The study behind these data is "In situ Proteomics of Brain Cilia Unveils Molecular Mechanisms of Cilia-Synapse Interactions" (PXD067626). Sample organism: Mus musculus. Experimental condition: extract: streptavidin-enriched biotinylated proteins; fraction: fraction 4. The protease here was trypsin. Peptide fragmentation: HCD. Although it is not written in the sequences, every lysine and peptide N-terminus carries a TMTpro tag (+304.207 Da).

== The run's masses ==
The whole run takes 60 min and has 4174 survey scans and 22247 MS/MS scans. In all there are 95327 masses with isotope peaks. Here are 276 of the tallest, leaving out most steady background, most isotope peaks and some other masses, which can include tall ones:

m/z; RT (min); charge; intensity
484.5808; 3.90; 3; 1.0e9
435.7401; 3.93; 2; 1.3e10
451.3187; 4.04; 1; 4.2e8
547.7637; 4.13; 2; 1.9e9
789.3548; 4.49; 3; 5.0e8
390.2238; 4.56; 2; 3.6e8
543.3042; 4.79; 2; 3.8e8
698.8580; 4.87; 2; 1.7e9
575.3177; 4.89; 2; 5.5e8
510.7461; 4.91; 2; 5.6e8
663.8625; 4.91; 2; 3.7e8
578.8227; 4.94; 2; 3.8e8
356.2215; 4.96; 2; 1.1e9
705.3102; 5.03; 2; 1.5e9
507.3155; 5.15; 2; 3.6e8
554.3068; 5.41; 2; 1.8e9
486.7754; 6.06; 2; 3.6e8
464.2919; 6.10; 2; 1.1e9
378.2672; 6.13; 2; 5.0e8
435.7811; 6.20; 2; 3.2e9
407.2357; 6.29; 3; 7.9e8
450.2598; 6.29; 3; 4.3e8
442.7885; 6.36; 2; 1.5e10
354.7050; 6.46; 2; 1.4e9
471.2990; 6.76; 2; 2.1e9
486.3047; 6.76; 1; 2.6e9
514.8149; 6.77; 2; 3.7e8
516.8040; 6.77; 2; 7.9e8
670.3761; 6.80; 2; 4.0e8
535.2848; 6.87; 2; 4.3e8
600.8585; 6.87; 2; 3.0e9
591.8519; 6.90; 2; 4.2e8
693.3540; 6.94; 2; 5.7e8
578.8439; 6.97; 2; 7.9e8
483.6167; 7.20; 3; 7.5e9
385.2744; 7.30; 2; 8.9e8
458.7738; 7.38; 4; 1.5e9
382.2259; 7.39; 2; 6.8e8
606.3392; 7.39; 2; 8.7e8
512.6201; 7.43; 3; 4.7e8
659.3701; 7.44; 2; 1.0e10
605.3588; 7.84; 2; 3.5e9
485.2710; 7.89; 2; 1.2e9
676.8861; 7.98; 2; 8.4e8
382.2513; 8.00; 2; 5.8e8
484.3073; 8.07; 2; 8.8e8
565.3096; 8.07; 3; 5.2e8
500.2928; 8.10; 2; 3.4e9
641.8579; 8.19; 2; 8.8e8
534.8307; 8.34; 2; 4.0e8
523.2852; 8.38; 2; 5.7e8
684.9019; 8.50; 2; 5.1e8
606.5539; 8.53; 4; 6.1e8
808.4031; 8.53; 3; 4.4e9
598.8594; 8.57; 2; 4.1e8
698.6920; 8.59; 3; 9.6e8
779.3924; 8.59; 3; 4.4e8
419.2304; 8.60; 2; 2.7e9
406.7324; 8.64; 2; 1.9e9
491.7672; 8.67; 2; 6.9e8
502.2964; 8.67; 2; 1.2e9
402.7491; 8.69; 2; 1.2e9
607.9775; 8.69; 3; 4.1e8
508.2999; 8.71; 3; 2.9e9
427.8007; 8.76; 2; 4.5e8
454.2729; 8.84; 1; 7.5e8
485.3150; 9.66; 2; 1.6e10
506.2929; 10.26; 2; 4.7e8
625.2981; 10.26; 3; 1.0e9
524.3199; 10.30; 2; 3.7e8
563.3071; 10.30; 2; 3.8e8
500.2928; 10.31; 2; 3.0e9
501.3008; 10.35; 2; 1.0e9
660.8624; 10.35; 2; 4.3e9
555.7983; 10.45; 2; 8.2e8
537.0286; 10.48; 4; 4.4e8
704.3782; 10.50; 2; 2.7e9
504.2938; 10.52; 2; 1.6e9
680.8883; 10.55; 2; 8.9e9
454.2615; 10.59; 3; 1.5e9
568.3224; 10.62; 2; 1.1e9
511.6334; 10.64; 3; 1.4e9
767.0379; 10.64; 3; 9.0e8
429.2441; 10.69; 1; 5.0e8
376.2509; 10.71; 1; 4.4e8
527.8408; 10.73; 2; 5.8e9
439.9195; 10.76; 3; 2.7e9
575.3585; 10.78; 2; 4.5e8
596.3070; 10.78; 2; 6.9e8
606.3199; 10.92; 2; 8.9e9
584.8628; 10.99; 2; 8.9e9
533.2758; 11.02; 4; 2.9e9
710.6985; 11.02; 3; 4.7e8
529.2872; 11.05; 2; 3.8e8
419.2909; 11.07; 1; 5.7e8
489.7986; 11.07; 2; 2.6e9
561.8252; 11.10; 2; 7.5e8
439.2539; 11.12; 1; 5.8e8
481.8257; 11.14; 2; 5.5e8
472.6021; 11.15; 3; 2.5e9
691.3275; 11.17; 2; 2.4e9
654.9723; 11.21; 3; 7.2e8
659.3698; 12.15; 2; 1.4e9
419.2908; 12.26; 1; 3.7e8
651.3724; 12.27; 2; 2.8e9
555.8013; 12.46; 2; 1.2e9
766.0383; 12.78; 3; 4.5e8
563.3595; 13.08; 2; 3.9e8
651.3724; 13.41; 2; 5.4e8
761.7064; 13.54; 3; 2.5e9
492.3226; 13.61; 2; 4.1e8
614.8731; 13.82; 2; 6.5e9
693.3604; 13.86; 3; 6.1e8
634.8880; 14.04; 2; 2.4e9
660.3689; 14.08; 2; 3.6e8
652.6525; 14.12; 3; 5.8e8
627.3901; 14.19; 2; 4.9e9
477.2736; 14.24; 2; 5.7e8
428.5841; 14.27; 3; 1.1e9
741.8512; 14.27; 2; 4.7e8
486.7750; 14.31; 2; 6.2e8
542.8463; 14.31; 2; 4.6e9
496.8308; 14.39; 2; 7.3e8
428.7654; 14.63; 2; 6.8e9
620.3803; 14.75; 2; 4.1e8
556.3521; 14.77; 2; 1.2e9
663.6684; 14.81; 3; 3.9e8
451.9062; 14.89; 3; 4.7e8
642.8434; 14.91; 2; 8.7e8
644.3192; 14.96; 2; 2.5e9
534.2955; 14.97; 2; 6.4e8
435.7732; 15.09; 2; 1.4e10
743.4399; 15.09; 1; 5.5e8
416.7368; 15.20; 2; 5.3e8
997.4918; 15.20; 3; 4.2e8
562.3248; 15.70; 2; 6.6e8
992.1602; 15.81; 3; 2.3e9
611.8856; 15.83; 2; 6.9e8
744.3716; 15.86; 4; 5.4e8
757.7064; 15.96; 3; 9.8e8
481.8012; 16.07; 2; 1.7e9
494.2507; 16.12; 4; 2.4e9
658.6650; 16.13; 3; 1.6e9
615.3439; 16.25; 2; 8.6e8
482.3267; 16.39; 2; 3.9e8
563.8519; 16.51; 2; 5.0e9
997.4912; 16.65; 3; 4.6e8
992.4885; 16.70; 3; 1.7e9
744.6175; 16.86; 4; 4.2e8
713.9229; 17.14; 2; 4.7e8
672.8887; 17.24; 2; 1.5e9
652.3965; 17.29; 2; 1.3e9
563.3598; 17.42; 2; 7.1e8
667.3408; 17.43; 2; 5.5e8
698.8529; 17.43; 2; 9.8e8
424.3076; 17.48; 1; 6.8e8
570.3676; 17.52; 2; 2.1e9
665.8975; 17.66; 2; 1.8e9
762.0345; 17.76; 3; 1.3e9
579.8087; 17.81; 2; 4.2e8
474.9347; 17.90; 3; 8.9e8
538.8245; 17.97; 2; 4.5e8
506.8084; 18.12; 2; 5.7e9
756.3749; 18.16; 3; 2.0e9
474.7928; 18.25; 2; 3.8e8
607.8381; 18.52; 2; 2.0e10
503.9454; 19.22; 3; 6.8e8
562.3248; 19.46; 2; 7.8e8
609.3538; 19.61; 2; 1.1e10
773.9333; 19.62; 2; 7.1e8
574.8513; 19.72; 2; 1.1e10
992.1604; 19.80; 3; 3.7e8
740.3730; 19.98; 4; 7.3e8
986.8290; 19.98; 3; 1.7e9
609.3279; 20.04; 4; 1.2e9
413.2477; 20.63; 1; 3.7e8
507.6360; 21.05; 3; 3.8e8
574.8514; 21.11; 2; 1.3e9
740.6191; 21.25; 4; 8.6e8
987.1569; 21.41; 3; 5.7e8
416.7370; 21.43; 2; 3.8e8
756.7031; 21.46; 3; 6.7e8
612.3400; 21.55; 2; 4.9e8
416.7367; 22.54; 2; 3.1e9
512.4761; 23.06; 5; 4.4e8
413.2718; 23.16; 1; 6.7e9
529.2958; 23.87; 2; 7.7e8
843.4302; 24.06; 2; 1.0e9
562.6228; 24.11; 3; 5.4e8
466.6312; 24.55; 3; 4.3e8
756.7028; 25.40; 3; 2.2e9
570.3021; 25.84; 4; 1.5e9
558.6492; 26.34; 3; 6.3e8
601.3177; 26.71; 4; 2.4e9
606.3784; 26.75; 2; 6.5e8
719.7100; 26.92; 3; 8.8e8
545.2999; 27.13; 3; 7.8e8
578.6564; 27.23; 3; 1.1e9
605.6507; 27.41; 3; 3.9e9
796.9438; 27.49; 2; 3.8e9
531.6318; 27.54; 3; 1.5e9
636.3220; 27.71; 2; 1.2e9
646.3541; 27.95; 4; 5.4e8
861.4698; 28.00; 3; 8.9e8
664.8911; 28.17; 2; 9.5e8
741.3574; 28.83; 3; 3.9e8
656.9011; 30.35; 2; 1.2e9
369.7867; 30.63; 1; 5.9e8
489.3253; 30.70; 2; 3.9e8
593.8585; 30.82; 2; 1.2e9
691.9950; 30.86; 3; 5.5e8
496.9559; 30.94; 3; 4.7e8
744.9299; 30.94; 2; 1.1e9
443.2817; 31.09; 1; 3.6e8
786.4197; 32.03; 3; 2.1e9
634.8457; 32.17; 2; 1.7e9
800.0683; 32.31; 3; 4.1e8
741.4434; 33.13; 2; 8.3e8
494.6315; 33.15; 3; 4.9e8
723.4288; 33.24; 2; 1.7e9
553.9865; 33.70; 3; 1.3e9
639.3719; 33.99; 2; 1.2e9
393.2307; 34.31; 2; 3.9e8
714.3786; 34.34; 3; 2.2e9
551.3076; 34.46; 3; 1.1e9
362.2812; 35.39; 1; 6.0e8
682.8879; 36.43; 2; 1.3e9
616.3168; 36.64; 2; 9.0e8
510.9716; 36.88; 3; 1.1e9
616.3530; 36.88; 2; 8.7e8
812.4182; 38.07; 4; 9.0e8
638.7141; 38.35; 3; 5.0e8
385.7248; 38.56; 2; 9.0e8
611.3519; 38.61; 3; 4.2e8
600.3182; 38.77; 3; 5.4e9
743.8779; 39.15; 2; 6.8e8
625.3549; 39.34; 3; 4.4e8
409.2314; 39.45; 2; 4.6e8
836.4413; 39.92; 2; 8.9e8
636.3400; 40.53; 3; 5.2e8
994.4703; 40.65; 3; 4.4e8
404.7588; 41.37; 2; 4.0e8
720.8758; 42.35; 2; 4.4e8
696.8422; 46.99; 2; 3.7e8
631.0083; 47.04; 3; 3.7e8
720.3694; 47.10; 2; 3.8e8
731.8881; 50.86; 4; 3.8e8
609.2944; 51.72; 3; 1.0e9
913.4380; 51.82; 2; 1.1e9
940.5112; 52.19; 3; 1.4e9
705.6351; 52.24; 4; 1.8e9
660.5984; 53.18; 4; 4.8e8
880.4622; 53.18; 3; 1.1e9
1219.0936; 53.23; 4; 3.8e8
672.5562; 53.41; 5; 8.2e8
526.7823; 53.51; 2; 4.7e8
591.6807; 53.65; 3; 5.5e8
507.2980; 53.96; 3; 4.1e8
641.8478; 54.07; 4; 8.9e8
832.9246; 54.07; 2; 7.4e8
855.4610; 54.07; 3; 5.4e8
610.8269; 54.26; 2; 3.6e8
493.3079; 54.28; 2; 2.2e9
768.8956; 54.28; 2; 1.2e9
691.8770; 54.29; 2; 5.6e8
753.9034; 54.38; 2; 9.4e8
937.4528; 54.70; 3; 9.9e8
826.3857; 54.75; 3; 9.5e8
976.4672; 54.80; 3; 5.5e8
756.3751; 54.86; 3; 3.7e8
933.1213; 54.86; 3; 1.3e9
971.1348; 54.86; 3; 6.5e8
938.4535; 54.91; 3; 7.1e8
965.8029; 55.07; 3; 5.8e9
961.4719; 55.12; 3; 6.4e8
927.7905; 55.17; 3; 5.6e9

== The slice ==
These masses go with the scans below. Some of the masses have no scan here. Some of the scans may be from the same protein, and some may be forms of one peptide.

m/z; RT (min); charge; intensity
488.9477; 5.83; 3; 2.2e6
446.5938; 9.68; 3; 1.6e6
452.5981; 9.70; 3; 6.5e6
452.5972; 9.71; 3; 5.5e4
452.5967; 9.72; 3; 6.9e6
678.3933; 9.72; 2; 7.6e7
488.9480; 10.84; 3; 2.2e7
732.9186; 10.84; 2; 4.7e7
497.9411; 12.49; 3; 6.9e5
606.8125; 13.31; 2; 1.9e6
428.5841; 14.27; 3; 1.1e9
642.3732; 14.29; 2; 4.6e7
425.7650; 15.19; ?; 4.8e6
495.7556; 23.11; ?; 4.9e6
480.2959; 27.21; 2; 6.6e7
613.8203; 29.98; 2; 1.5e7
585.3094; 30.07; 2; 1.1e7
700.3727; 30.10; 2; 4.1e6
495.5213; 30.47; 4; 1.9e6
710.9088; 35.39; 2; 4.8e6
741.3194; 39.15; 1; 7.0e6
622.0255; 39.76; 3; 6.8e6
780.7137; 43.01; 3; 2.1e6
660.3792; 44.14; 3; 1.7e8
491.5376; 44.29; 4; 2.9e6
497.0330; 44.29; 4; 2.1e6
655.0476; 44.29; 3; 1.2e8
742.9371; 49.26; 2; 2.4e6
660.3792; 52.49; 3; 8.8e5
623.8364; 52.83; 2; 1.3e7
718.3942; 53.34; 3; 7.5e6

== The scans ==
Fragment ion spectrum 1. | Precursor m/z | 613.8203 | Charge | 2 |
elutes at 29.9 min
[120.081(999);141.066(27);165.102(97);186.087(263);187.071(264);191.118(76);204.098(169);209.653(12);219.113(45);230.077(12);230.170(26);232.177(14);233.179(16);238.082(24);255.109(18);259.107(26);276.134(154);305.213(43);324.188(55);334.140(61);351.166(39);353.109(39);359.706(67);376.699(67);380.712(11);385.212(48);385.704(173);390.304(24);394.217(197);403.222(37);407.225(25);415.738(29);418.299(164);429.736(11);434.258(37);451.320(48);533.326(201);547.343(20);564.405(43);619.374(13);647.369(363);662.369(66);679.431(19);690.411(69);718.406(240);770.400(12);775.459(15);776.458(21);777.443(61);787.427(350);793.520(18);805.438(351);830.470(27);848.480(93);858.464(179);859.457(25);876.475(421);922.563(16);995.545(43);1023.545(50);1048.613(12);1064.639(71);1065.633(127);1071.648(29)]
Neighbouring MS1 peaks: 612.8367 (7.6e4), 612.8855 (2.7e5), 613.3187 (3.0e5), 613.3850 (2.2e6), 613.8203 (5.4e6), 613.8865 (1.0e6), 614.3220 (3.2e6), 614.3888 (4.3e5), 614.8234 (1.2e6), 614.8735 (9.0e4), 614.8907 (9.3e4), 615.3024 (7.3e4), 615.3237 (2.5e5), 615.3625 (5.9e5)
Sequence: LDNASAFQG
How sure: near certain
Source protein: Pyruvate carboxylase, mitochondrial (Pc, Q05920)
Labelled peaks:
mz,ion
204.098,y2
351.166,y3
418.299,b1
533.326,b2
647.369,b3
718.406,b4
805.438,b5
876.475,b6
1023.545,b7
186.087,y2-18
187.071,y2-17
334.140,y3-17
787.427,b5-18
858.464,b6-18
390.304,a1
619.374,a3
690.411,a4
777.443,a5
848.480,a6
995.545,a7
191.118,int. AF-28
219.113,int. AF
230.077,int. DN
276.134,int. FQ
120.081,imm F
305.213,intact tag

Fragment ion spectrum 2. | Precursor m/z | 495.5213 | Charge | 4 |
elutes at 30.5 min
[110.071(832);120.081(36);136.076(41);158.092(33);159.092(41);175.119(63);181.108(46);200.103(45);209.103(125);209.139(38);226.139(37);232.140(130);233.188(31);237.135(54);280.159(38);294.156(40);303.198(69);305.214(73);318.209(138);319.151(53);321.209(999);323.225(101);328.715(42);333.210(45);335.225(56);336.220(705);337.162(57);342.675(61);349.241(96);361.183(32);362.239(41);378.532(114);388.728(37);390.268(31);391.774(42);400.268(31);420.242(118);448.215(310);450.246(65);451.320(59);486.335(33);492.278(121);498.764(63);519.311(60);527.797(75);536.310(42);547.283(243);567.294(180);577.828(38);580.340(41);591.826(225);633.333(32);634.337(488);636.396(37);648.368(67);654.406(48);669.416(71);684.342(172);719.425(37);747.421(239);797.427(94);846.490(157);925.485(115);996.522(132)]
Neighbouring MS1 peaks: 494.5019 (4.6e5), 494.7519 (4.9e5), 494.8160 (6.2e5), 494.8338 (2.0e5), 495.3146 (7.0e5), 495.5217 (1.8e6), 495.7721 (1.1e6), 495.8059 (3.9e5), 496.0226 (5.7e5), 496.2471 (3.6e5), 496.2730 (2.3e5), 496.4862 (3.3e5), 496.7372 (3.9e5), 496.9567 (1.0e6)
Sequence: DVDLVHAQIHVSEGR
How sure: near certain
Source protein: Pyruvate carboxylase, mitochondrial (Pc, Q05920)
Labelled peaks:
mz,ion
175.119,y1
232.140,y2
361.183,y3
448.215,y4
547.283,y5
684.342,y6
342.675,y6^2
797.427,y7
925.485,y8
996.522,y9
498.764,y9^2
567.294,y10^2
378.532,y10^3
420.242,b1
519.311,b2
634.337,b3
747.421,b4
846.490,b5
492.278,b6^2
527.797,b7^2
591.826,b8^2
648.368,b9^2
158.092,y1-17
719.425,a4
181.108,int. HA-28
200.103,int. AQ
209.103,int. HA
209.139,int. VH-28
237.135,int. VH
337.162,int. HAQ
450.246,int. HAQI
110.071,imm H
305.214,intact tag

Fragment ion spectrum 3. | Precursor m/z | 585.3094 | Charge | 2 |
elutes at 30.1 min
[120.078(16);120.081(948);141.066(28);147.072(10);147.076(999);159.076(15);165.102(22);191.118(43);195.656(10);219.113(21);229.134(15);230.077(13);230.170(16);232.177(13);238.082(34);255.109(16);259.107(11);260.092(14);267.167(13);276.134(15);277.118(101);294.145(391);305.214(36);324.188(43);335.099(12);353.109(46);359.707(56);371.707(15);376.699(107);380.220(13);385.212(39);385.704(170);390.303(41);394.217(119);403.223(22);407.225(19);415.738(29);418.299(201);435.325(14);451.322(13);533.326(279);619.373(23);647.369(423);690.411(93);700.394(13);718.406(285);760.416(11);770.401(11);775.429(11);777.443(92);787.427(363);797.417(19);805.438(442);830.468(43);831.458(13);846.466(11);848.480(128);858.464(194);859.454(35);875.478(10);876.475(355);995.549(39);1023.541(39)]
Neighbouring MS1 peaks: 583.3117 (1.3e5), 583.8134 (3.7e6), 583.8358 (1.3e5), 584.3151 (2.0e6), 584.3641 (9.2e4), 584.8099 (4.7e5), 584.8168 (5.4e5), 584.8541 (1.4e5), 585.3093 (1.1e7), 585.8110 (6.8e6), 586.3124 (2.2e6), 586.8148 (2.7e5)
Against scan 1, the neutral mass is about 57.02 Da lighter. Recurring here: that scan's b1, b2, b3, b4, b5, b6 and b7. Moved by the same mass: that scan's y2 to 147.076 (y1 here), y3 to 294.145 (y2 here).
Sequence: LDNASAFQ
How sure: near certain
Source protein: Pyruvate carboxylase, mitochondrial (Pc, Q05920)
Labelled peaks:
mz,ion
147.076,y1
294.145,y2
418.299,b1
533.326,b2
647.369,b3
718.406,b4
805.438,b5
876.475,b6
1023.541,b7
276.134,y2-18
277.118,y2-17
700.394,b4-18
787.427,b5-18
858.464,b6-18
859.454,b6-17
390.303,a1
619.373,a3
690.411,a4
777.443,a5
848.480,a6
995.549,a7
141.066,int. AS-18
159.076,int. AS
191.118,int. AF-28
219.113,int. AF
230.077,int. DN
120.081,imm F
305.214,intact tag

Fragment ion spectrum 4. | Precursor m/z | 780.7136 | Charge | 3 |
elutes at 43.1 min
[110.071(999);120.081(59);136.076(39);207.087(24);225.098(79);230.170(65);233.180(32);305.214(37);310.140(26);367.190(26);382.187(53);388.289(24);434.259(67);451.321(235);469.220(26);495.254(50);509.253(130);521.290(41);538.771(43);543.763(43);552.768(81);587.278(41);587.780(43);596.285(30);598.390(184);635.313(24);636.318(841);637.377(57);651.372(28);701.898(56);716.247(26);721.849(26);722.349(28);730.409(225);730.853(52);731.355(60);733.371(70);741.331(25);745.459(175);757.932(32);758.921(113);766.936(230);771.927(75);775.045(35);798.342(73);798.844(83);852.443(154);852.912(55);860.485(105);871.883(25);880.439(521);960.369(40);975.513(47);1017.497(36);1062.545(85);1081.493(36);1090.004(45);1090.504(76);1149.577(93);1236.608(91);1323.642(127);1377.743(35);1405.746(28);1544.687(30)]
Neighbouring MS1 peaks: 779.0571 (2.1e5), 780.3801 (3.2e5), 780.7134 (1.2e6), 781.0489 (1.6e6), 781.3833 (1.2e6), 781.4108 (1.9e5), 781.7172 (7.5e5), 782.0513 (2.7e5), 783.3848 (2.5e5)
Sequence: ESDPFHSSSSDDFFK
How sure: near certain
Source protein: Epidermal growth factor receptor substrate 15-like 1 (Eps15l1, Q60902)
Labelled peaks:
mz,ion
451.321,y1
598.390,y2
745.459,y3
860.485,y4
975.513,y5
1062.545,y6
1149.577,y7
1236.608,y8
1323.642,y9
730.853,y10^2
852.912,y12^2
434.259,b1
521.290,b2
636.318,b3
733.371,b4
880.439,b5
1017.497,b6
509.253,b6^2
552.768,b7^2
596.285,b8^2
798.342,b12^2
871.883,b13^2
721.849,y10-18^2
543.763,b7-18^2
587.278,b8-18^2
852.443,a5
775.045,p-17^3
207.087,int. HS-18
225.098,int. HS
382.187,int. PFH
469.220,int. PFHS
110.071,imm H
120.081,imm F
305.214,intact tag
587.780,b8-18^2+i
722.349,y10-18^2+i
731.355,y10^2+i
798.844,b12^2+i

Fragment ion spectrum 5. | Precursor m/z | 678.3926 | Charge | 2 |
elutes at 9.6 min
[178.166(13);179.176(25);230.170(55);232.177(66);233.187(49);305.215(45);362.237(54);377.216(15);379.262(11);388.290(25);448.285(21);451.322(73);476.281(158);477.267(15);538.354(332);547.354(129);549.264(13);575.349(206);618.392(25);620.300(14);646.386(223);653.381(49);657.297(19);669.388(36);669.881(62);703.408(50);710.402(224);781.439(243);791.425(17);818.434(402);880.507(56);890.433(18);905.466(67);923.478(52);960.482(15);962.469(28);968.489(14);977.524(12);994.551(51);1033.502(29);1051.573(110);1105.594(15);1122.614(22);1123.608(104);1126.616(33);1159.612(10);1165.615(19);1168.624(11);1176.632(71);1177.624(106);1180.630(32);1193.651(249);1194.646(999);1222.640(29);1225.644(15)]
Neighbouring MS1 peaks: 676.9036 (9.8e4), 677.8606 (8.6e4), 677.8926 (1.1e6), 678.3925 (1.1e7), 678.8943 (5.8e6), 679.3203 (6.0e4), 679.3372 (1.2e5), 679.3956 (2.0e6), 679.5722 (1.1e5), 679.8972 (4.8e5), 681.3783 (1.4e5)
Sequence: GNVAGDSK
How sure: near certain
Source protein: Elongation factor 1-alpha 1 (Eef1a1, P10126)
Labelled peaks:
mz,ion
451.322,y1
538.354,y2
653.381,y3
710.402,y4
781.439,y5
880.507,y6
994.551,y7
362.237,b1
476.281,b2
575.349,b3
646.386,b4
703.408,b5
818.434,b6
905.466,b7
977.524,y7-17
448.285,a2
547.354,a3
618.392,a4
669.388,p-18^2
669.881,p-17^2
305.215,intact tag

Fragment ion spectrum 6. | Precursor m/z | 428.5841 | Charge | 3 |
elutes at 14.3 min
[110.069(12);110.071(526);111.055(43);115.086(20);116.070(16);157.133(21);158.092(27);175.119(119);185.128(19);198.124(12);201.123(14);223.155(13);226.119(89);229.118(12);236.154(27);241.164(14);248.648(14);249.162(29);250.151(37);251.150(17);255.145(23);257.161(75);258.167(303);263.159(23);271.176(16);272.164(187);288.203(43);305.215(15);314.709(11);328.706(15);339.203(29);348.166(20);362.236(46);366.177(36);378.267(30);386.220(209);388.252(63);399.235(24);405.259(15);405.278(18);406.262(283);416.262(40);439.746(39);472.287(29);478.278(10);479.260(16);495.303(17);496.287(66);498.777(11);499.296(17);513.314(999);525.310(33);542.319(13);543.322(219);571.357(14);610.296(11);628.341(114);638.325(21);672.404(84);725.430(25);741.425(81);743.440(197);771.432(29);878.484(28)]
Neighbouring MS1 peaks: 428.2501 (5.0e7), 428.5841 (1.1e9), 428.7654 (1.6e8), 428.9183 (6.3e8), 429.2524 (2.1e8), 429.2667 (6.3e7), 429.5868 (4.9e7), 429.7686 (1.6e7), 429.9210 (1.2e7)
Sequence: THLDPQLR
How sure: near certain
Source protein: Pyruvate carboxylase, mitochondrial (Pc, Q05920)
Labelled peaks:
mz,ion
175.119,y1
288.203,y2
416.262,y3
513.314,y4
257.161,y4^2
628.341,y5
741.425,y6
878.484,y7
439.746,y7^2
406.262,b1
543.322,b2
272.164,b2^2
328.706,b3^2
771.432,b4
386.220,b4^2
498.777,b6^2
158.092,y1-17
271.176,y2-17
399.235,y3-17
495.303,y4-18
496.287,y4-17
248.648,y4-17^2
525.310,b2-18
263.159,b2-18^2
378.267,a1
743.440,a4
198.124,int. PQ-28
201.123,int. LD-28
223.155,int. HL-28
226.119,int. PQ
229.118,int. LD
251.150,int. HL
339.203,int. PQL
366.177,int. HLD
110.071,imm H
305.215,intact tag

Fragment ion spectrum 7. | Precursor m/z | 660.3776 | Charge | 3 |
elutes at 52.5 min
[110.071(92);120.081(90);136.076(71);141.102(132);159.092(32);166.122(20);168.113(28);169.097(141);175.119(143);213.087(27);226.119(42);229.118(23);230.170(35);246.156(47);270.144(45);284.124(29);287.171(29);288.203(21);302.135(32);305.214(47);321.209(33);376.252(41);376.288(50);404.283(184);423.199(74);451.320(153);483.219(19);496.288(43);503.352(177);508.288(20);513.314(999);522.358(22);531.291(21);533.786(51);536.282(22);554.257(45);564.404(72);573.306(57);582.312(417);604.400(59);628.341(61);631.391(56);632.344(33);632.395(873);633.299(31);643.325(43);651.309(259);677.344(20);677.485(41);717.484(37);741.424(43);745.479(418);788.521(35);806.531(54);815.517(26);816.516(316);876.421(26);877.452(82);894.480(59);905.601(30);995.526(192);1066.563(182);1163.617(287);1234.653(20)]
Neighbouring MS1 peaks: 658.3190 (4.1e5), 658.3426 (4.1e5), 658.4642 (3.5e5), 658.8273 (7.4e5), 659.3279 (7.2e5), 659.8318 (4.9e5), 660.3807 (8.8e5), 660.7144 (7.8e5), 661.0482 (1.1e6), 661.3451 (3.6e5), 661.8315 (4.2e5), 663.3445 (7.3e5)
Relative to scan 6, this peptide measures about 695.38 Da heavier. Shared peaks include scan 6's y1, y2, y4, y5 and y6.
Sequence: VVEIAPATH(ox)LDPQLR
How sure: likely
Source protein: Pyruvate carboxylase, mitochondrial (Pc, Q05920), if the peptide is right
Labelled peaks:
mz,ion
175.119,y1
288.203,y2
513.314,y4
628.341,y5
741.424,y6
894.480,y7
995.526,y8
1066.563,y9
533.786,y9^2
1163.617,y10
582.312,y10^2
1234.653,y11
404.283,b1
503.352,b2
632.395,b3
745.479,b4
816.516,b5
496.288,y4-17
877.452,y7-17
573.306,y10-18^2
376.288,a1
604.400,a3
717.484,a4
788.521,a5
141.102,int. AP-28
169.097,int. AP
213.087,int. DP
226.119,int. PQ
229.118,int. VE
270.144,int. PAT
423.199,int. PATH(ox)
483.219,int. TH(ox)LD
536.282,int. PATH(ox)L
651.309,int. PATH(ox)LD
110.071,imm H
305.214,intact tag

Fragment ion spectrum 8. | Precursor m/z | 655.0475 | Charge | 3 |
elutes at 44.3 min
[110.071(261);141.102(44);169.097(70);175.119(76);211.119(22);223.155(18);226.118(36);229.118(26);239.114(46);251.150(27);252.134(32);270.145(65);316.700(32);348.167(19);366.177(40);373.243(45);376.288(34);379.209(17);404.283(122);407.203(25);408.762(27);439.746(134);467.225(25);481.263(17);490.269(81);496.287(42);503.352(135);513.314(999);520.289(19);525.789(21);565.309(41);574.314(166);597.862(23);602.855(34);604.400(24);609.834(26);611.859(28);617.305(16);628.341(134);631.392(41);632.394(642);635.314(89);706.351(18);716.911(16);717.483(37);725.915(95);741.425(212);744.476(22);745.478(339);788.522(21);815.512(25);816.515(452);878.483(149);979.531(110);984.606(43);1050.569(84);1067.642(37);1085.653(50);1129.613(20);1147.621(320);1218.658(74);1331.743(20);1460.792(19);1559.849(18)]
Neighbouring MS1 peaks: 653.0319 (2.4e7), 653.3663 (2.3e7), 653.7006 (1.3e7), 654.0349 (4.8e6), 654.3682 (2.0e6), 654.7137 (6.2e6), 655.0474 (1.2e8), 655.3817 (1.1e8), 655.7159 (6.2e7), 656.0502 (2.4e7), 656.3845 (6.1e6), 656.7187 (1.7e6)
Relative to scan 6, this peptide measures about 679.39 Da heavier. The peaks in common include that scan's y1, y4, y5, y6, y7 and y7^2. Shifted by that mass, divided by the ion's charge: that scan's b1 to 1085.653 (b8 here), b2^2 to 611.859 (b9^2 here), b4^2 to 725.915 (b11^2 here).
Sequence: VVEIAPATHLDPQLR
How sure: near certain
Source protein: Pyruvate carboxylase, mitochondrial (Pc, Q05920)
Labelled peaks:
mz,ion
175.119,y1
513.314,y4
628.341,y5
741.425,y6
878.483,y7
439.746,y7^2
979.531,y8
490.269,y8^2
1050.569,y9
525.789,y9^2
1147.621,y10
574.314,y10^2
1218.658,y11
609.834,y11^2
1331.743,y12
1460.792,y13
1559.849,y14
404.283,b1
503.352,b2
632.394,b3
745.478,b4
816.515,b5
984.606,b7
1085.653,b8
611.859,b9^2
725.915,b11^2
496.287,y4-17
481.263,y8-18^2
1129.613,y10-18
565.309,y10-18^2
1067.642,b8-18
602.855,b9-18^2
716.911,b11-18^2
376.288,a1
604.400,a3
717.483,a4
788.522,a5
141.102,int. AP-28
169.097,int. AP
211.119,int. TH-28
223.155,int. HL-28
226.118,int. PQ
229.118,int. VE
239.114,int. TH
251.150,int. HL
252.134,int. PAT-18
270.145,int. PAT
366.177,int. HLD
407.203,int. PATH
467.225,int. THLD
520.289,int. PATHL
635.314,int. PATHLD
110.071,imm H

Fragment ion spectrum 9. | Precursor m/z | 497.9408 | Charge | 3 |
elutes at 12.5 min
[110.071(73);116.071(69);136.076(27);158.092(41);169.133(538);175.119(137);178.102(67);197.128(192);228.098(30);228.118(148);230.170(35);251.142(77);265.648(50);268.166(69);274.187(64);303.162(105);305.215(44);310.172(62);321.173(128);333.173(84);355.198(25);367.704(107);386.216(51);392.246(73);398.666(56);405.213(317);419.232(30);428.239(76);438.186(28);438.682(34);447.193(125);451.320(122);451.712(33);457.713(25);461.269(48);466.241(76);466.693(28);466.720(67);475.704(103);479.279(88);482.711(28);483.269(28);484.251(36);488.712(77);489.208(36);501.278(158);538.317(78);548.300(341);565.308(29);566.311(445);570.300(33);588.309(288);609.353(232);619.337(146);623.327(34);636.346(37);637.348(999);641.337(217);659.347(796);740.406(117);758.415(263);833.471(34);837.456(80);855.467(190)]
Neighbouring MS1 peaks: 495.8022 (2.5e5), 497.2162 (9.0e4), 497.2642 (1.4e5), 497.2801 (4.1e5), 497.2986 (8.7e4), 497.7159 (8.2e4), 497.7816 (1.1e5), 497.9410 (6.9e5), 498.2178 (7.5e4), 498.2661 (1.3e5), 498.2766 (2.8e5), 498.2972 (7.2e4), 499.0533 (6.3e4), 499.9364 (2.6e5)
Sequence: SSSAPVASP(ox)NVR
How sure: likely
Source protein: Pyruvate carboxylase, mitochondrial (Pc, Q05920), if the peptide is right
Labelled peaks:
mz,ion
175.119,y1
274.187,y2
501.278,y4
251.142,y4^2
588.309,y5
659.347,y6
758.415,y7
855.467,y8
428.239,y8^2
392.246,b1
479.279,b2
566.311,b3
637.348,b4
833.471,b6
158.092,y1-17
483.269,y4-18
484.251,y4-17
570.300,y5-18
641.337,y6-18
321.173,y6-18^2
740.406,y7-18
837.456,y8-18
419.232,y8-18^2
461.269,b2-18
548.300,b3-18
619.337,b4-18
538.317,a3
609.353,a4
169.133,int. PV-28
197.128,int. PV
228.098,int. P(ox)N
268.166,int. APV
355.198,int. SAPV
305.215,intact tag

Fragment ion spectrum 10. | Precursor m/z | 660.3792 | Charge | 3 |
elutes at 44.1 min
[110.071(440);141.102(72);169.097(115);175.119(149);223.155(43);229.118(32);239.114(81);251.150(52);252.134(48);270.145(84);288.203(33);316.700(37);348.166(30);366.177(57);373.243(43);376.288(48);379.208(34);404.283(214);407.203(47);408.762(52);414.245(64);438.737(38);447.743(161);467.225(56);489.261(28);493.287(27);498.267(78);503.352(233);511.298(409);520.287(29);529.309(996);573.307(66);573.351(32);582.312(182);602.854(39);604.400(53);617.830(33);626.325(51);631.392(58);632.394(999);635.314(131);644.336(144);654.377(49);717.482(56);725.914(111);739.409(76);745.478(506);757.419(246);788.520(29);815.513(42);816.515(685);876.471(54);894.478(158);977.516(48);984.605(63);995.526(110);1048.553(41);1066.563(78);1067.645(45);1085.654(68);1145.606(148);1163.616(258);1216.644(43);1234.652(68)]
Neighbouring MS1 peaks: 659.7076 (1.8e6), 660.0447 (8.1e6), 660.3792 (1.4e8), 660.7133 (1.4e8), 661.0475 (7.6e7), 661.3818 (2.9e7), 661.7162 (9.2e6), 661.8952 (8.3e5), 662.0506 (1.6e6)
Compared with scan 8, this peptide measures about 16.00 Da heavier. The peaks in common include that scan's b2, b3, b4, b5, b7, b8, b11^2 and y1. Shifted by that mass, divided by the ion's charge: that scan's y4 to 529.309, y5 to 644.336, y6 to 757.419, y7 to 894.478, y7^2 to 447.743.
Sequence: VVEIAPATHLDP(ox)QLR
How sure: likely
Source protein: Pyruvate carboxylase, mitochondrial (Pc, Q05920), if the peptide is right
Labelled peaks:
mz,ion
175.119,y1
288.203,y2
529.309,y4
644.336,y5
757.419,y6
894.478,y7
447.743,y7^2
995.526,y8
498.267,y8^2
1066.563,y9
1163.616,y10
582.312,y10^2
1234.652,y11
617.830,y11^2
404.283,b1
503.352,b2
632.394,b3
745.478,b4
816.515,b5
984.605,b7
1085.654,b8
725.914,b11^2
511.298,y4-18
626.325,y5-18
739.409,y6-18
876.471,y7-18
438.737,y7-18^2
977.516,y8-18
489.261,y8-18^2
1048.553,y9-18
1145.606,y10-18
573.307,y10-18^2
1216.644,y11-18
1067.645,b8-18
602.854,b9-18^2
376.288,a1
604.400,a3
717.482,a4
788.520,a5
654.377,p-18^3
141.102,int. AP-28
169.097,int. AP
223.155,int. HL-28
229.118,int. VE
239.114,int. TH
251.150,int. HL
252.134,int. PAT-18
270.145,int. PAT
366.177,int. HLD
407.203,int. PATH
467.225,int. THLD
520.287,int. PATHL
635.314,int. PATHLD
110.071,imm H

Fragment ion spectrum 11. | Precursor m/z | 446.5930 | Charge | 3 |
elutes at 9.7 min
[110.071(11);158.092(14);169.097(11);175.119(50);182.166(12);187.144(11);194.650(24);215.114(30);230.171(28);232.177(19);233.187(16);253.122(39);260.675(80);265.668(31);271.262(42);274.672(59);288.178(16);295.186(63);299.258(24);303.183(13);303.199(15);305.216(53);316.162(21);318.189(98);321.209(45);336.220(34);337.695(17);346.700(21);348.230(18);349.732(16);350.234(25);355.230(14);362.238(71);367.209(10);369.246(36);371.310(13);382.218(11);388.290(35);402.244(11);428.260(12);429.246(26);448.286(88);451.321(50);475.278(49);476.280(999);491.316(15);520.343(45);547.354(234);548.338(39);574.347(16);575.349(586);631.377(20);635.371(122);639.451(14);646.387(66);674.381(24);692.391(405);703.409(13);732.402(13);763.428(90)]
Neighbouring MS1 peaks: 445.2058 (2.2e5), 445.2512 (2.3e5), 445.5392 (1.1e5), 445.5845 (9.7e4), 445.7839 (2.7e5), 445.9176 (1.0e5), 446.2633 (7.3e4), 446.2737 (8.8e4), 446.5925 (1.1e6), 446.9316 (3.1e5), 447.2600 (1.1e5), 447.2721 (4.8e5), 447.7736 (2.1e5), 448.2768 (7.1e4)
Compared with scan 5, the neutral mass is about 18.01 Da lighter. The peaks in common include scan 5's b1, b2, b3, b4, b5 and y1. Shifted by that mass: scan 5's y2 to 520.343, y3 to 635.371, y4 to 692.391, y5 to 763.428.
Sequence: GNVAGDS(-h2o)K
How sure: very likely
Source protein: Elongation factor 1-alpha 1 (Eef1a1, P10126)
Labelled peaks:
mz,ion
451.321,y1
520.343,y2
260.675,y2^2
635.371,y3
318.189,y3^2
692.391,y4
346.700,y4^2
763.428,y5
382.218,y5^2
362.238,b1
476.280,b2
575.349,b3
646.387,b4
703.409,b5
674.381,y4-18
337.695,y4-18^2
448.286,a2
547.354,a3
305.216,intact tag

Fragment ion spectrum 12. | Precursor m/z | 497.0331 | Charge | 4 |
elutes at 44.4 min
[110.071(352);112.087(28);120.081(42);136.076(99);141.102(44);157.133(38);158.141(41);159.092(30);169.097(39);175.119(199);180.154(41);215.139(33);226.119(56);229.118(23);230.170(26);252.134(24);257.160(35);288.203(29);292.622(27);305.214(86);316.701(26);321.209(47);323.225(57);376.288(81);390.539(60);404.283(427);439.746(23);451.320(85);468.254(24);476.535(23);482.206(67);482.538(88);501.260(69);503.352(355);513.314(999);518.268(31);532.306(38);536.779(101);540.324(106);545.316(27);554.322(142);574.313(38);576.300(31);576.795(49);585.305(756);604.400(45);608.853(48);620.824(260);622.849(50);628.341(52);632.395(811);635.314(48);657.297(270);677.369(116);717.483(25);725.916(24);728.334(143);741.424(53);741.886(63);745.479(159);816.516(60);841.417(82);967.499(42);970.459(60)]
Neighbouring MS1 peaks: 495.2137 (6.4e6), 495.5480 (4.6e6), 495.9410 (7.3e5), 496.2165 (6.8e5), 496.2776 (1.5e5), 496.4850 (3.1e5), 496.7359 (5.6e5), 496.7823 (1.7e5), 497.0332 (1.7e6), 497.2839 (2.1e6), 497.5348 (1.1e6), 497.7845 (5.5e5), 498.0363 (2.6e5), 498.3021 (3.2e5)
Sequence: none found

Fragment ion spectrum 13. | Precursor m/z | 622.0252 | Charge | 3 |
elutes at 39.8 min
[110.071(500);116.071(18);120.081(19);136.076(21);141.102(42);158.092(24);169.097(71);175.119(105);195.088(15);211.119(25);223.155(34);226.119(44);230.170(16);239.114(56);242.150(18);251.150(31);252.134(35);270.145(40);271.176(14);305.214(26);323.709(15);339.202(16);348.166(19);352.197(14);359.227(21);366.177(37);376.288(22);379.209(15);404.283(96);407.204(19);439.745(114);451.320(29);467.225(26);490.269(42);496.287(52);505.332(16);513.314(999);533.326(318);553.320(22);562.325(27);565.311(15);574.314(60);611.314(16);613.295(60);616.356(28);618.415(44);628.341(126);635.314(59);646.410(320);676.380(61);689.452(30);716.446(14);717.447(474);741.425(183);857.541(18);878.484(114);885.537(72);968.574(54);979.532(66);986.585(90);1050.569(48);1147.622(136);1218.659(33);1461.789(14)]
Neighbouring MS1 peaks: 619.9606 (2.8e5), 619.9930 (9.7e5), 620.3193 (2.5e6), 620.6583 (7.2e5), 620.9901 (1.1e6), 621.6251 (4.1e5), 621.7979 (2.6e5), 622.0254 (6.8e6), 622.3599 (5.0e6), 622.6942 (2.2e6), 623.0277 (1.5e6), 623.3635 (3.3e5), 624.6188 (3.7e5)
Compared with scan 8, the neutral mass is about 99.07 Da lighter. Recurring here: that scan's y7, y7^2, y8, y8^2, y9, y10, y10^2 and y11. Moved by the same mass: scan 8's b3 to 533.326 (b2 here), b4 to 646.410 (b3 here), b5 to 717.447 (b4 here), b7 to 885.537 (b6 here), b8 to 986.585 (b7 here).
Sequence: VEIAPATHLDPQLR
How sure: near certain
Source protein: Pyruvate carboxylase, mitochondrial (Pc, Q05920)
Labelled peaks:
mz,ion
175.119,y1
513.314,y4
628.341,y5
741.425,y6
878.484,y7
439.745,y7^2
979.532,y8
490.269,y8^2
1050.569,y9
1147.622,y10
574.314,y10^2
1218.659,y11
404.283,b1
533.326,b2
646.410,b3
717.447,b4
885.537,b6
986.585,b7
562.325,b8^2
676.380,b10^2
158.092,y1-17
271.176,y2-17
496.287,y4-17
611.314,y5-17
565.311,y10-18^2
968.574,b7-18
553.320,b8-18^2
376.288,a1
505.332,a2
618.415,a3
689.452,a4
857.541,a6
141.102,int. AP-28
169.097,int. AP
211.119,int. TH-28
223.155,int. HL-28
226.119,int. PQ
239.114,int. TH
242.150,int. QL
251.150,int. HL
252.134,int. PAT-18
270.145,int. PAT
339.202,int. PQL
352.197,int. THL
366.177,int. HLD
407.204,int. PATH
467.225,int. THLD
635.314,int. PATHLD
110.071,imm H
305.214,intact tag

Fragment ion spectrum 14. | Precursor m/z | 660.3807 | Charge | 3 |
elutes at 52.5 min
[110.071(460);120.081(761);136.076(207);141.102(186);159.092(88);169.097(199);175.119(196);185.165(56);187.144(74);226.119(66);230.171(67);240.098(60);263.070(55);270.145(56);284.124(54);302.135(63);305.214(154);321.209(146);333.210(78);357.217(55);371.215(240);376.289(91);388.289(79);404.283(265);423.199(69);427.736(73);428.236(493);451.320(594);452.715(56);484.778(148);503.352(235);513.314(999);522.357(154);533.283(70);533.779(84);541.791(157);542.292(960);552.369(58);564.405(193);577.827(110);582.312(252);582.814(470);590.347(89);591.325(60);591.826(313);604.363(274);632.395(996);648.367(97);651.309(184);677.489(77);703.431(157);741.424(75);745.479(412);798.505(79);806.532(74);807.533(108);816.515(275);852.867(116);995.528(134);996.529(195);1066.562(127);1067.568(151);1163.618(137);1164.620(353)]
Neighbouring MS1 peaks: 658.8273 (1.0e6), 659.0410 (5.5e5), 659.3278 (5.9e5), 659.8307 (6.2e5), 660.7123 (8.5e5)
Relative to scan 8, the neutral mass is about 16.00 Da heavier. Recurring here: that scan's b1, b2, b3, b4, b5, y1, y4 and y6. Moved by the same mass, divided by the ion's charge: that scan's y8 to 995.528, y9 to 1066.562, y10 to 1163.618, y10^2 to 582.312.
Sequence: VVEIAPATH(ox)LDPQLR
How sure: likely
Source protein: Pyruvate carboxylase, mitochondrial (Pc, Q05920), if the peptide is right
Labelled peaks:
mz,ion
175.119,y1
513.314,y4
741.424,y6
371.215,y6^2
995.528,y8
1066.562,y9
1163.618,y10
582.312,y10^2
404.283,b1
503.352,b2
632.395,b3
745.479,b4
816.515,b5
798.505,b5-18
376.289,a1
270.145,int. PAT
423.199,int. PATH(ox)
651.309,int. PATH(ox)LD
110.071,imm H
305.214,intact tag
1067.568,y9+i

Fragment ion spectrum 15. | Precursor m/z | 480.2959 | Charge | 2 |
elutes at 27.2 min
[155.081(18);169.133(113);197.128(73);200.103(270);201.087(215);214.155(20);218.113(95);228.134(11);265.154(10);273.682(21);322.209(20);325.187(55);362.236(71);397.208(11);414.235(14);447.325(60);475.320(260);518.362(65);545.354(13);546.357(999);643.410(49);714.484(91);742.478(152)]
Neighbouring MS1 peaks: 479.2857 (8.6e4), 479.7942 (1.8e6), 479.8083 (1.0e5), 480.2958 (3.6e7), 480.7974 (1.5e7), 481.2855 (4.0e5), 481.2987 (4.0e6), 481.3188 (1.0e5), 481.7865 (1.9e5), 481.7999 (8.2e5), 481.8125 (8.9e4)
Sequence: GLAPVQA
How sure: near certain
Source protein: Pyruvate carboxylase, mitochondrial (Pc, Q05920)
Labelled peaks:
mz,ion
218.113,y2
414.235,y4
362.236,b1
475.320,b2
546.357,b3
643.410,b4
742.478,b5
200.103,y2-18
201.087,y2-17
397.208,y4-17
447.325,a2
518.362,a3
714.484,a5
169.133,int. PV-28
197.128,int. PV
228.134,int. VQ
325.187,int. PVQ

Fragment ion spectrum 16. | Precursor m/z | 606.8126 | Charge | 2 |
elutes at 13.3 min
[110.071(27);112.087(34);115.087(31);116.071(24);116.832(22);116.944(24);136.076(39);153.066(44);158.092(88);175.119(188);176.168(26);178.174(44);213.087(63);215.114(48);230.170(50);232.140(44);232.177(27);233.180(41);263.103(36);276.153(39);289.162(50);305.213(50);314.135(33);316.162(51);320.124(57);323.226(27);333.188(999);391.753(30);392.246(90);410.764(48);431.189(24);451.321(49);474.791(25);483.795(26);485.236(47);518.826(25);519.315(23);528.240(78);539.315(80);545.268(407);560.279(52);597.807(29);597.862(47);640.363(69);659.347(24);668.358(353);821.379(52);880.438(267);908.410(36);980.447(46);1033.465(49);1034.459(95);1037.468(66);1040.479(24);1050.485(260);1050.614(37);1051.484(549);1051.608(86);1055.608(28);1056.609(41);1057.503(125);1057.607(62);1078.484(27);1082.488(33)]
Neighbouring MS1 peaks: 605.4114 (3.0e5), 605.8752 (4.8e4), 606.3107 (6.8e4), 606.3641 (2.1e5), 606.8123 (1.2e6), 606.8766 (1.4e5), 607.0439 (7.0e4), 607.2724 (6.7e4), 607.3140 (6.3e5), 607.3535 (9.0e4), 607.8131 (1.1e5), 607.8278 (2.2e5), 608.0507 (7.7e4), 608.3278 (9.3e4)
Sequence: SFQ(deam)PDTGR
How sure: near certain
Source protein: Pyruvate carboxylase, mitochondrial (Pc, Q05920)
Labelled peaks:
mz,ion
175.119,y1
232.140,y2
333.188,y3
545.268,y5
821.379,y7
392.246,b1
539.315,b2
668.358,b3
880.438,b5
158.092,y1-17
215.114,y2-17
316.162,y3-17
431.189,y4-17
528.240,y5-17
640.363,a3
597.807,p-18^2
213.087,int. PD
314.135,int. PDT
112.087,imm R-17
305.213,intact tag

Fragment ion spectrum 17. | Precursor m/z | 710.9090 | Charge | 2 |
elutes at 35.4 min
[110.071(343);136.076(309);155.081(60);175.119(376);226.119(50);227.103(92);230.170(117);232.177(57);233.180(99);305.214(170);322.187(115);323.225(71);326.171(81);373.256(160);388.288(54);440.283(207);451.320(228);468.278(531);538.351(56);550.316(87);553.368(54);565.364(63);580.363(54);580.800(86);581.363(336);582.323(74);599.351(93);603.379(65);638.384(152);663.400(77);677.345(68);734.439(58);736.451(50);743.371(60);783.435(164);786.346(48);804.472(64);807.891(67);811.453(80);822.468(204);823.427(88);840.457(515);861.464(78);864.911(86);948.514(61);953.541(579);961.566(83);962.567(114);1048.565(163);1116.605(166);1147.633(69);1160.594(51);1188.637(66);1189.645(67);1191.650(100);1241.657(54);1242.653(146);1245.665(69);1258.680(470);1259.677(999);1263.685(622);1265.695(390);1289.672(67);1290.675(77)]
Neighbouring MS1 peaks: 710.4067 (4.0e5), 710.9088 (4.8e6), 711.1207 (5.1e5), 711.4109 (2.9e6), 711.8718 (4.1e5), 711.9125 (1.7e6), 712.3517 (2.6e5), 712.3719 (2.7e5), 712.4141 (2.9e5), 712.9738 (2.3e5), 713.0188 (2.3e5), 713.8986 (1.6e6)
Sequence: no peptide assigned

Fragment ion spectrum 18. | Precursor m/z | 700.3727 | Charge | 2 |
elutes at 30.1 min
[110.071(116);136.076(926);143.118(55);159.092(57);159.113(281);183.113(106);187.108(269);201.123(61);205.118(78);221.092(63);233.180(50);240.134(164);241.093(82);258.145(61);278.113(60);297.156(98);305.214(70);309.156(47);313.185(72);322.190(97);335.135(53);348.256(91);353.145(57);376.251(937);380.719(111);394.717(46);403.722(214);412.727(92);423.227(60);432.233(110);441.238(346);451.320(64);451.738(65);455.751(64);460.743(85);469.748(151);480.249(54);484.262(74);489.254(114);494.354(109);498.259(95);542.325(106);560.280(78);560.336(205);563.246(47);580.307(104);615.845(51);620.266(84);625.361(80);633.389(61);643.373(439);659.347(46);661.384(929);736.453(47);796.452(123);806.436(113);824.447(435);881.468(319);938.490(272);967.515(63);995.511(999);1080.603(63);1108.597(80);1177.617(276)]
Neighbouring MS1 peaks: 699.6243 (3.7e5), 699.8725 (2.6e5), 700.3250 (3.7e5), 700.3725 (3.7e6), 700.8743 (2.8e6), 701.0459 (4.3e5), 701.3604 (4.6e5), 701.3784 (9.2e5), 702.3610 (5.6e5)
Sequence: APSTYGGGLSVS
How sure: near certain
Source protein: Keratin, type I cytoskeletal 14 (KRT14, P02533, Homo sapiens) (or a close relative), a common contaminant
Labelled peaks:
mz,ion
205.118,y2
376.251,b1
560.336,b3
661.384,b4
824.447,b5
881.468,b6
938.490,b7
995.511,b8
1108.597,b9
187.108,y2-18
542.325,b3-18
643.373,b4-18
806.436,b5-18
1177.617,b10-18
348.256,a1
633.389,a4
796.452,a5
967.515,a8
1080.603,a9
183.113,int. LS-18
201.123,int. LS
221.092,int. YG
240.134,int. GLS-18
258.145,int. GLS
278.113,int. YGG
335.135,int. YGGG
563.246,int. PSTYGG
136.076,imm Y
305.214,intact tag

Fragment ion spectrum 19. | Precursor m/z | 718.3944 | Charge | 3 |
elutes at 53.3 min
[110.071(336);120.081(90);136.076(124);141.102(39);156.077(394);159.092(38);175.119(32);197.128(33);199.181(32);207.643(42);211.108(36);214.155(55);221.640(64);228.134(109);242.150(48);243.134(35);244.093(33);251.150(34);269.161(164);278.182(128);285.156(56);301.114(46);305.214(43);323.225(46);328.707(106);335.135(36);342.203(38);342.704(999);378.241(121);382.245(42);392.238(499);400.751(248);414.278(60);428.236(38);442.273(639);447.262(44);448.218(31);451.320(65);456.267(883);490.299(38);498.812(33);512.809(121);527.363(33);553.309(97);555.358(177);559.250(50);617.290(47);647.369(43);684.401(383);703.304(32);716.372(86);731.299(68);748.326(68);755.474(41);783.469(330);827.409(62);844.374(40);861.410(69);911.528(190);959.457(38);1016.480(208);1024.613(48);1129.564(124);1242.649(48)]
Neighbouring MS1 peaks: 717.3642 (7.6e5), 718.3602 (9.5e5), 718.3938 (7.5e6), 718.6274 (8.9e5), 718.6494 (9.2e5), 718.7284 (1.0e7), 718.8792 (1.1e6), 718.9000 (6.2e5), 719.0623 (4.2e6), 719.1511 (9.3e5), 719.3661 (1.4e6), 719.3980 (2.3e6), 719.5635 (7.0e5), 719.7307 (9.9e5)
Sequence: HIEVQILGDQYGNILH
How sure: near certain
Source protein: Pyruvate carboxylase, mitochondrial (Pc, Q05920)
Labelled peaks:
mz,ion
156.077,y1
269.161,y2
382.245,y3
553.309,y5
716.372,y6
959.457,y8
1016.480,y9
1129.564,y10
1242.649,y11
442.273,b1
221.640,b1^2
555.358,b2
278.182,b2^2
684.401,b3
342.704,b3^2
783.469,b4
392.238,b4^2
911.528,b5
456.267,b5^2
1024.613,b6
512.809,b6^2
251.150,y2-18
827.409,y7-17
447.262,b5-18^2
414.278,a1
527.363,a2
755.474,a4
214.155,int. QI-28
228.134,int. VQ
242.150,int. QI
243.134,int. IE
244.093,int. DQ
285.156,int. GNI
301.114,int. GDQ
335.135,int. YGN
342.203,int. IEV
448.218,int. YGNI
110.071,imm H
136.076,imm Y
305.214,intact tag

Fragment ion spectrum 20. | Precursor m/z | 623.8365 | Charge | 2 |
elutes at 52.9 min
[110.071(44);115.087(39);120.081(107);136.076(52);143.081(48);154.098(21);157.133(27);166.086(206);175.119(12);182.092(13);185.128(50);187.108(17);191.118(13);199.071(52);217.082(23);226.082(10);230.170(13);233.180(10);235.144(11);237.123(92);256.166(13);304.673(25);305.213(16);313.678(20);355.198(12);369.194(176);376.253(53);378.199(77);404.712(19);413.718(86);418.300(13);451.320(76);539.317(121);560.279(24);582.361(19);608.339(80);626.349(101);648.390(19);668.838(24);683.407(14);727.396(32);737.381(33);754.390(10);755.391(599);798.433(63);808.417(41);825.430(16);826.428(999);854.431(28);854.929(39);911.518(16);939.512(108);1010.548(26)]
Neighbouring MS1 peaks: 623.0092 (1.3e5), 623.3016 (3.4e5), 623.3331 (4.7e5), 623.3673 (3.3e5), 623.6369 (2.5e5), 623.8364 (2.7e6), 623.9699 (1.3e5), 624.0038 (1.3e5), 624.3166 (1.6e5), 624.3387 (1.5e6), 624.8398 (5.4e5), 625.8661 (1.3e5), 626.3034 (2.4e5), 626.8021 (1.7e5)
Sequence: AYSEALAAF
How sure: near certain
Source protein: Pyruvate carboxylase, mitochondrial (Pc, Q05920)
Labelled peaks:
mz,ion
166.086,y1
237.123,y2
376.253,b1
539.317,b2
626.349,b3
755.391,b4
826.428,b5
939.512,b6
1010.548,b7
608.339,b3-18
737.381,b4-18
808.417,b5-18
727.396,a4
798.433,a5
911.518,a6
115.087,int. AA-28
143.081,int. AA
157.133,int. AL-28
185.128,int. AL
199.071,int. SE-18
217.082,int. SE
256.166,int. ALA
120.081,imm F
136.076,imm Y
305.213,intact tag

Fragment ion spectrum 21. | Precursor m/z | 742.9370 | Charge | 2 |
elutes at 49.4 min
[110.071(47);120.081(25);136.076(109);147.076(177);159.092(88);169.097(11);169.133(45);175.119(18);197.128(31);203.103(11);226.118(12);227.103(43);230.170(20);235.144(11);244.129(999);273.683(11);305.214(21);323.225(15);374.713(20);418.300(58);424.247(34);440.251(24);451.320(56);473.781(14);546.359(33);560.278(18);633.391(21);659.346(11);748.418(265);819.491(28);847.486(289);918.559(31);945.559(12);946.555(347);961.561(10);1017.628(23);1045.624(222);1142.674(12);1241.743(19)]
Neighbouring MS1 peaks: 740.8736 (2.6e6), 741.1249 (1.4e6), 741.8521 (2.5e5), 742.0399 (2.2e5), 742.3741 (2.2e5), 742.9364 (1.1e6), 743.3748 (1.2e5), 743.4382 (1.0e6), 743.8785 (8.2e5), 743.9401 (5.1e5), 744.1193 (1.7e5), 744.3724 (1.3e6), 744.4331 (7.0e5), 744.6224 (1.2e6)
Sequence: LQSDVVVPVPQ
How sure: near certain
Source protein: Quinone oxidoreductase (Cryz, P47199)
Labelled peaks:
mz,ion
147.076,y1
244.129,y2
440.251,y4
418.300,b1
546.359,b2
633.391,b3
748.418,b4
847.486,b5
946.555,b6
1045.624,b7
1142.674,b8
1241.743,b9
226.118,y2-18
227.103,y2-17
819.491,a5
918.559,a6
1017.628,a7
169.133,int. VP-28
197.128,int. VP
305.214,intact tag

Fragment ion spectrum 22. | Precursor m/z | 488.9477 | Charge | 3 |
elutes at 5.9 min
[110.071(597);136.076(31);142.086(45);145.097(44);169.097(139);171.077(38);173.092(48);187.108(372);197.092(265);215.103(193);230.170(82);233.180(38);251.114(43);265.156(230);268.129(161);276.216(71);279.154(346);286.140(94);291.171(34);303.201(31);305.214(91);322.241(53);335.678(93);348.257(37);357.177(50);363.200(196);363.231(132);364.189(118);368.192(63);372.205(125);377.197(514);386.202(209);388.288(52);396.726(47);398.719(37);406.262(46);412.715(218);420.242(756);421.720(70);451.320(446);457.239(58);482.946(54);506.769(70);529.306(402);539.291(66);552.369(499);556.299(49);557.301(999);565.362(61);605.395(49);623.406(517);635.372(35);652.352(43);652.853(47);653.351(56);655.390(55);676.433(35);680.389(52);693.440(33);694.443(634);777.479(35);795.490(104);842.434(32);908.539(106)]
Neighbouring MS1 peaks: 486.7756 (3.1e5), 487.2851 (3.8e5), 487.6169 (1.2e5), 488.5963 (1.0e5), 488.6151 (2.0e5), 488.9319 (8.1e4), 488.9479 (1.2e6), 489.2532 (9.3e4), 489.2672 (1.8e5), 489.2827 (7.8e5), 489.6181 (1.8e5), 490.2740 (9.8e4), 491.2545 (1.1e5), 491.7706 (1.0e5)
Sequence: DHP(ox)TAATK
How sure: very likely
Source protein: Pyruvate carboxylase, mitochondrial (Pc, Q05920)
Labelled peaks:
mz,ion
451.320,y1
552.369,y2
623.406,y3
694.443,y4
795.490,y5
908.539,y6
420.242,b1
557.301,b2
279.154,b2^2
335.678,b3^2
386.202,b4^2
842.434,b5
421.720,b5^2
457.239,b6^2
605.395,y3-18
303.201,y3-18^2
676.433,y4-18
777.479,y5-18
539.291,b2-18
377.197,b4-18^2
412.715,b5-18^2
529.306,a2
482.946,p-18^3
145.097,int. TA-28
173.092,int. TA
187.108,int. P(ox)T-28
197.092,int. P(ox)T-18
215.103,int. P(ox)T
251.114,int. HP(ox)
268.129,int. P(ox)TA-18
286.140,int. P(ox)TA
357.177,int. P(ox)TAA
110.071,imm H
305.214,intact tag

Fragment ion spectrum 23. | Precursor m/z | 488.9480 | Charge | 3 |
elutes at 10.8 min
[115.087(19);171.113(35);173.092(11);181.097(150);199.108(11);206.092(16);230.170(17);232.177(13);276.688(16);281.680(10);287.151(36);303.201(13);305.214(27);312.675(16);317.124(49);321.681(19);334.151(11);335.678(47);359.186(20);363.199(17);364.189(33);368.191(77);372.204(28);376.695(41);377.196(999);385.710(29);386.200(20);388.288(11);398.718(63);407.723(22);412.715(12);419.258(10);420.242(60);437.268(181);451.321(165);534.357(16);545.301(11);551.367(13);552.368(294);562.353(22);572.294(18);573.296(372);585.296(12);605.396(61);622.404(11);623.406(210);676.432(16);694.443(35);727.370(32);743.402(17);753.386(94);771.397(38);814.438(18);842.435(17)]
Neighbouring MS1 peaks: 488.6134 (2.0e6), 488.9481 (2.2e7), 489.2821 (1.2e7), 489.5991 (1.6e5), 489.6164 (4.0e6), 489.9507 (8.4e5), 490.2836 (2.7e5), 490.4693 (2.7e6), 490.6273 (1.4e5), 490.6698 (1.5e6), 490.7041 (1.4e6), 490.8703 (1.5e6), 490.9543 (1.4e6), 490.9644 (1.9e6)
Same precursor as scan 22, but 5 min later. A modification may sit on another residue here, which would move the fragments between the two sites. The peaks in common include scan 22's b1, b3^2, b4^2, b5, y1, y2, y3 and y4.
Sequence: DH(ox)PTAATK
How sure: very likely
Source protein: Pyruvate carboxylase, mitochondrial (Pc, Q05920)
Labelled peaks:
mz,ion
451.321,y1
552.368,y2
276.688,y2^2
623.406,y3
694.443,y4
420.242,b1
573.296,b2
287.151,b2^2
335.678,b3^2
771.397,b4
386.200,b4^2
842.435,b5
534.357,y2-18
605.396,y3-18
303.201,y3-18^2
676.432,y4-18
753.386,b4-18
377.196,b4-18^2
412.715,b5-18^2
545.301,a2
743.402,a4
814.438,a5
171.113,int. PT-28
173.092,int. TA
181.097,int. PT-18
199.108,int. PT
305.214,intact tag

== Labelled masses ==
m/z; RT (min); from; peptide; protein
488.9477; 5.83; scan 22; DHP(ox)TAATK; Pc
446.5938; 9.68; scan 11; GNVAGDS(-h2o)K; Eef1a1
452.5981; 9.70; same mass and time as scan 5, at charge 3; GNVAGDSK; Eef1a1
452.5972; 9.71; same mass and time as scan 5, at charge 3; GNVAGDSK; Eef1a1
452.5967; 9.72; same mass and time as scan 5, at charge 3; GNVAGDSK; Eef1a1
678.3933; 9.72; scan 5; GNVAGDSK; Eef1a1
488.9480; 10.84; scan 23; DH(ox)PTAATK; Pc
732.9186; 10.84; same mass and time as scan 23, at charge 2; DH(ox)PTAATK; Pc
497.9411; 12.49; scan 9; SSSAPVASP(ox)NVR (uncertain); Pc, if the peptide is right
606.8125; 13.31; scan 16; SFQ(deam)PDTGR; Pc
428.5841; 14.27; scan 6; THLDPQLR; Pc
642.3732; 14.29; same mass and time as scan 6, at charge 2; THLDPQLR; Pc
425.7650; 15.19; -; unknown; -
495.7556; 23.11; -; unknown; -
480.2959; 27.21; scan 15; GLAPVQA; Pc
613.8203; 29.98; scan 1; LDNASAFQG; Pc
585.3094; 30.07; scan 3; LDNASAFQ; Pc
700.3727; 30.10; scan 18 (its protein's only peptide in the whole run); APSTYGGGLSVS; KRT14 of Homo sapiens (or a close relative), a contaminant (rests on one peptide)
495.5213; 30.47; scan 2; DVDLVHAQIHVSEGR; Pc
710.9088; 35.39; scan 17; unknown; -
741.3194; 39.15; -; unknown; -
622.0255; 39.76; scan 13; VEIAPATHLDPQLR; Pc
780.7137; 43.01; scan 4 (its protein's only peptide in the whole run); ESDPFHSSSSDDFFK; Eps15l1 (rests on one peptide)
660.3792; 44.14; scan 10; VVEIAPATHLDP(ox)QLR (uncertain); Pc, if the peptide is right
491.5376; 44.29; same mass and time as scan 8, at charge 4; VVEIAPATHLDPQLR; Pc
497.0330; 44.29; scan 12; unknown; -
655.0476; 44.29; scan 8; VVEIAPATHLDPQLR; Pc
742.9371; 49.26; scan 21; LQSDVVVPVPQ; Cryz
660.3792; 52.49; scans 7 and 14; VVEIAPATH(ox)LDPQLR (uncertain); Pc, if the peptide is right
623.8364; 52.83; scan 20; AYSEALAAF; Pc
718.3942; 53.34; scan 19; HIEVQILGDQYGNILH; Pc

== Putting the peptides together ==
- Scans 1, 2, 3, 6, 8, 13, 15, 16, 19, 20, 22 and 23: 11 peptides of Pyruvate carboxylase, mitochondrial (Pc, Q05920). These scans cover residues 89-95, 220-228, 244-259, 274-288, 341-355, 386-393, 407-415 and 435-442 of its 1178 residues. Scans 7, 9, 10 and 14 may belong here too.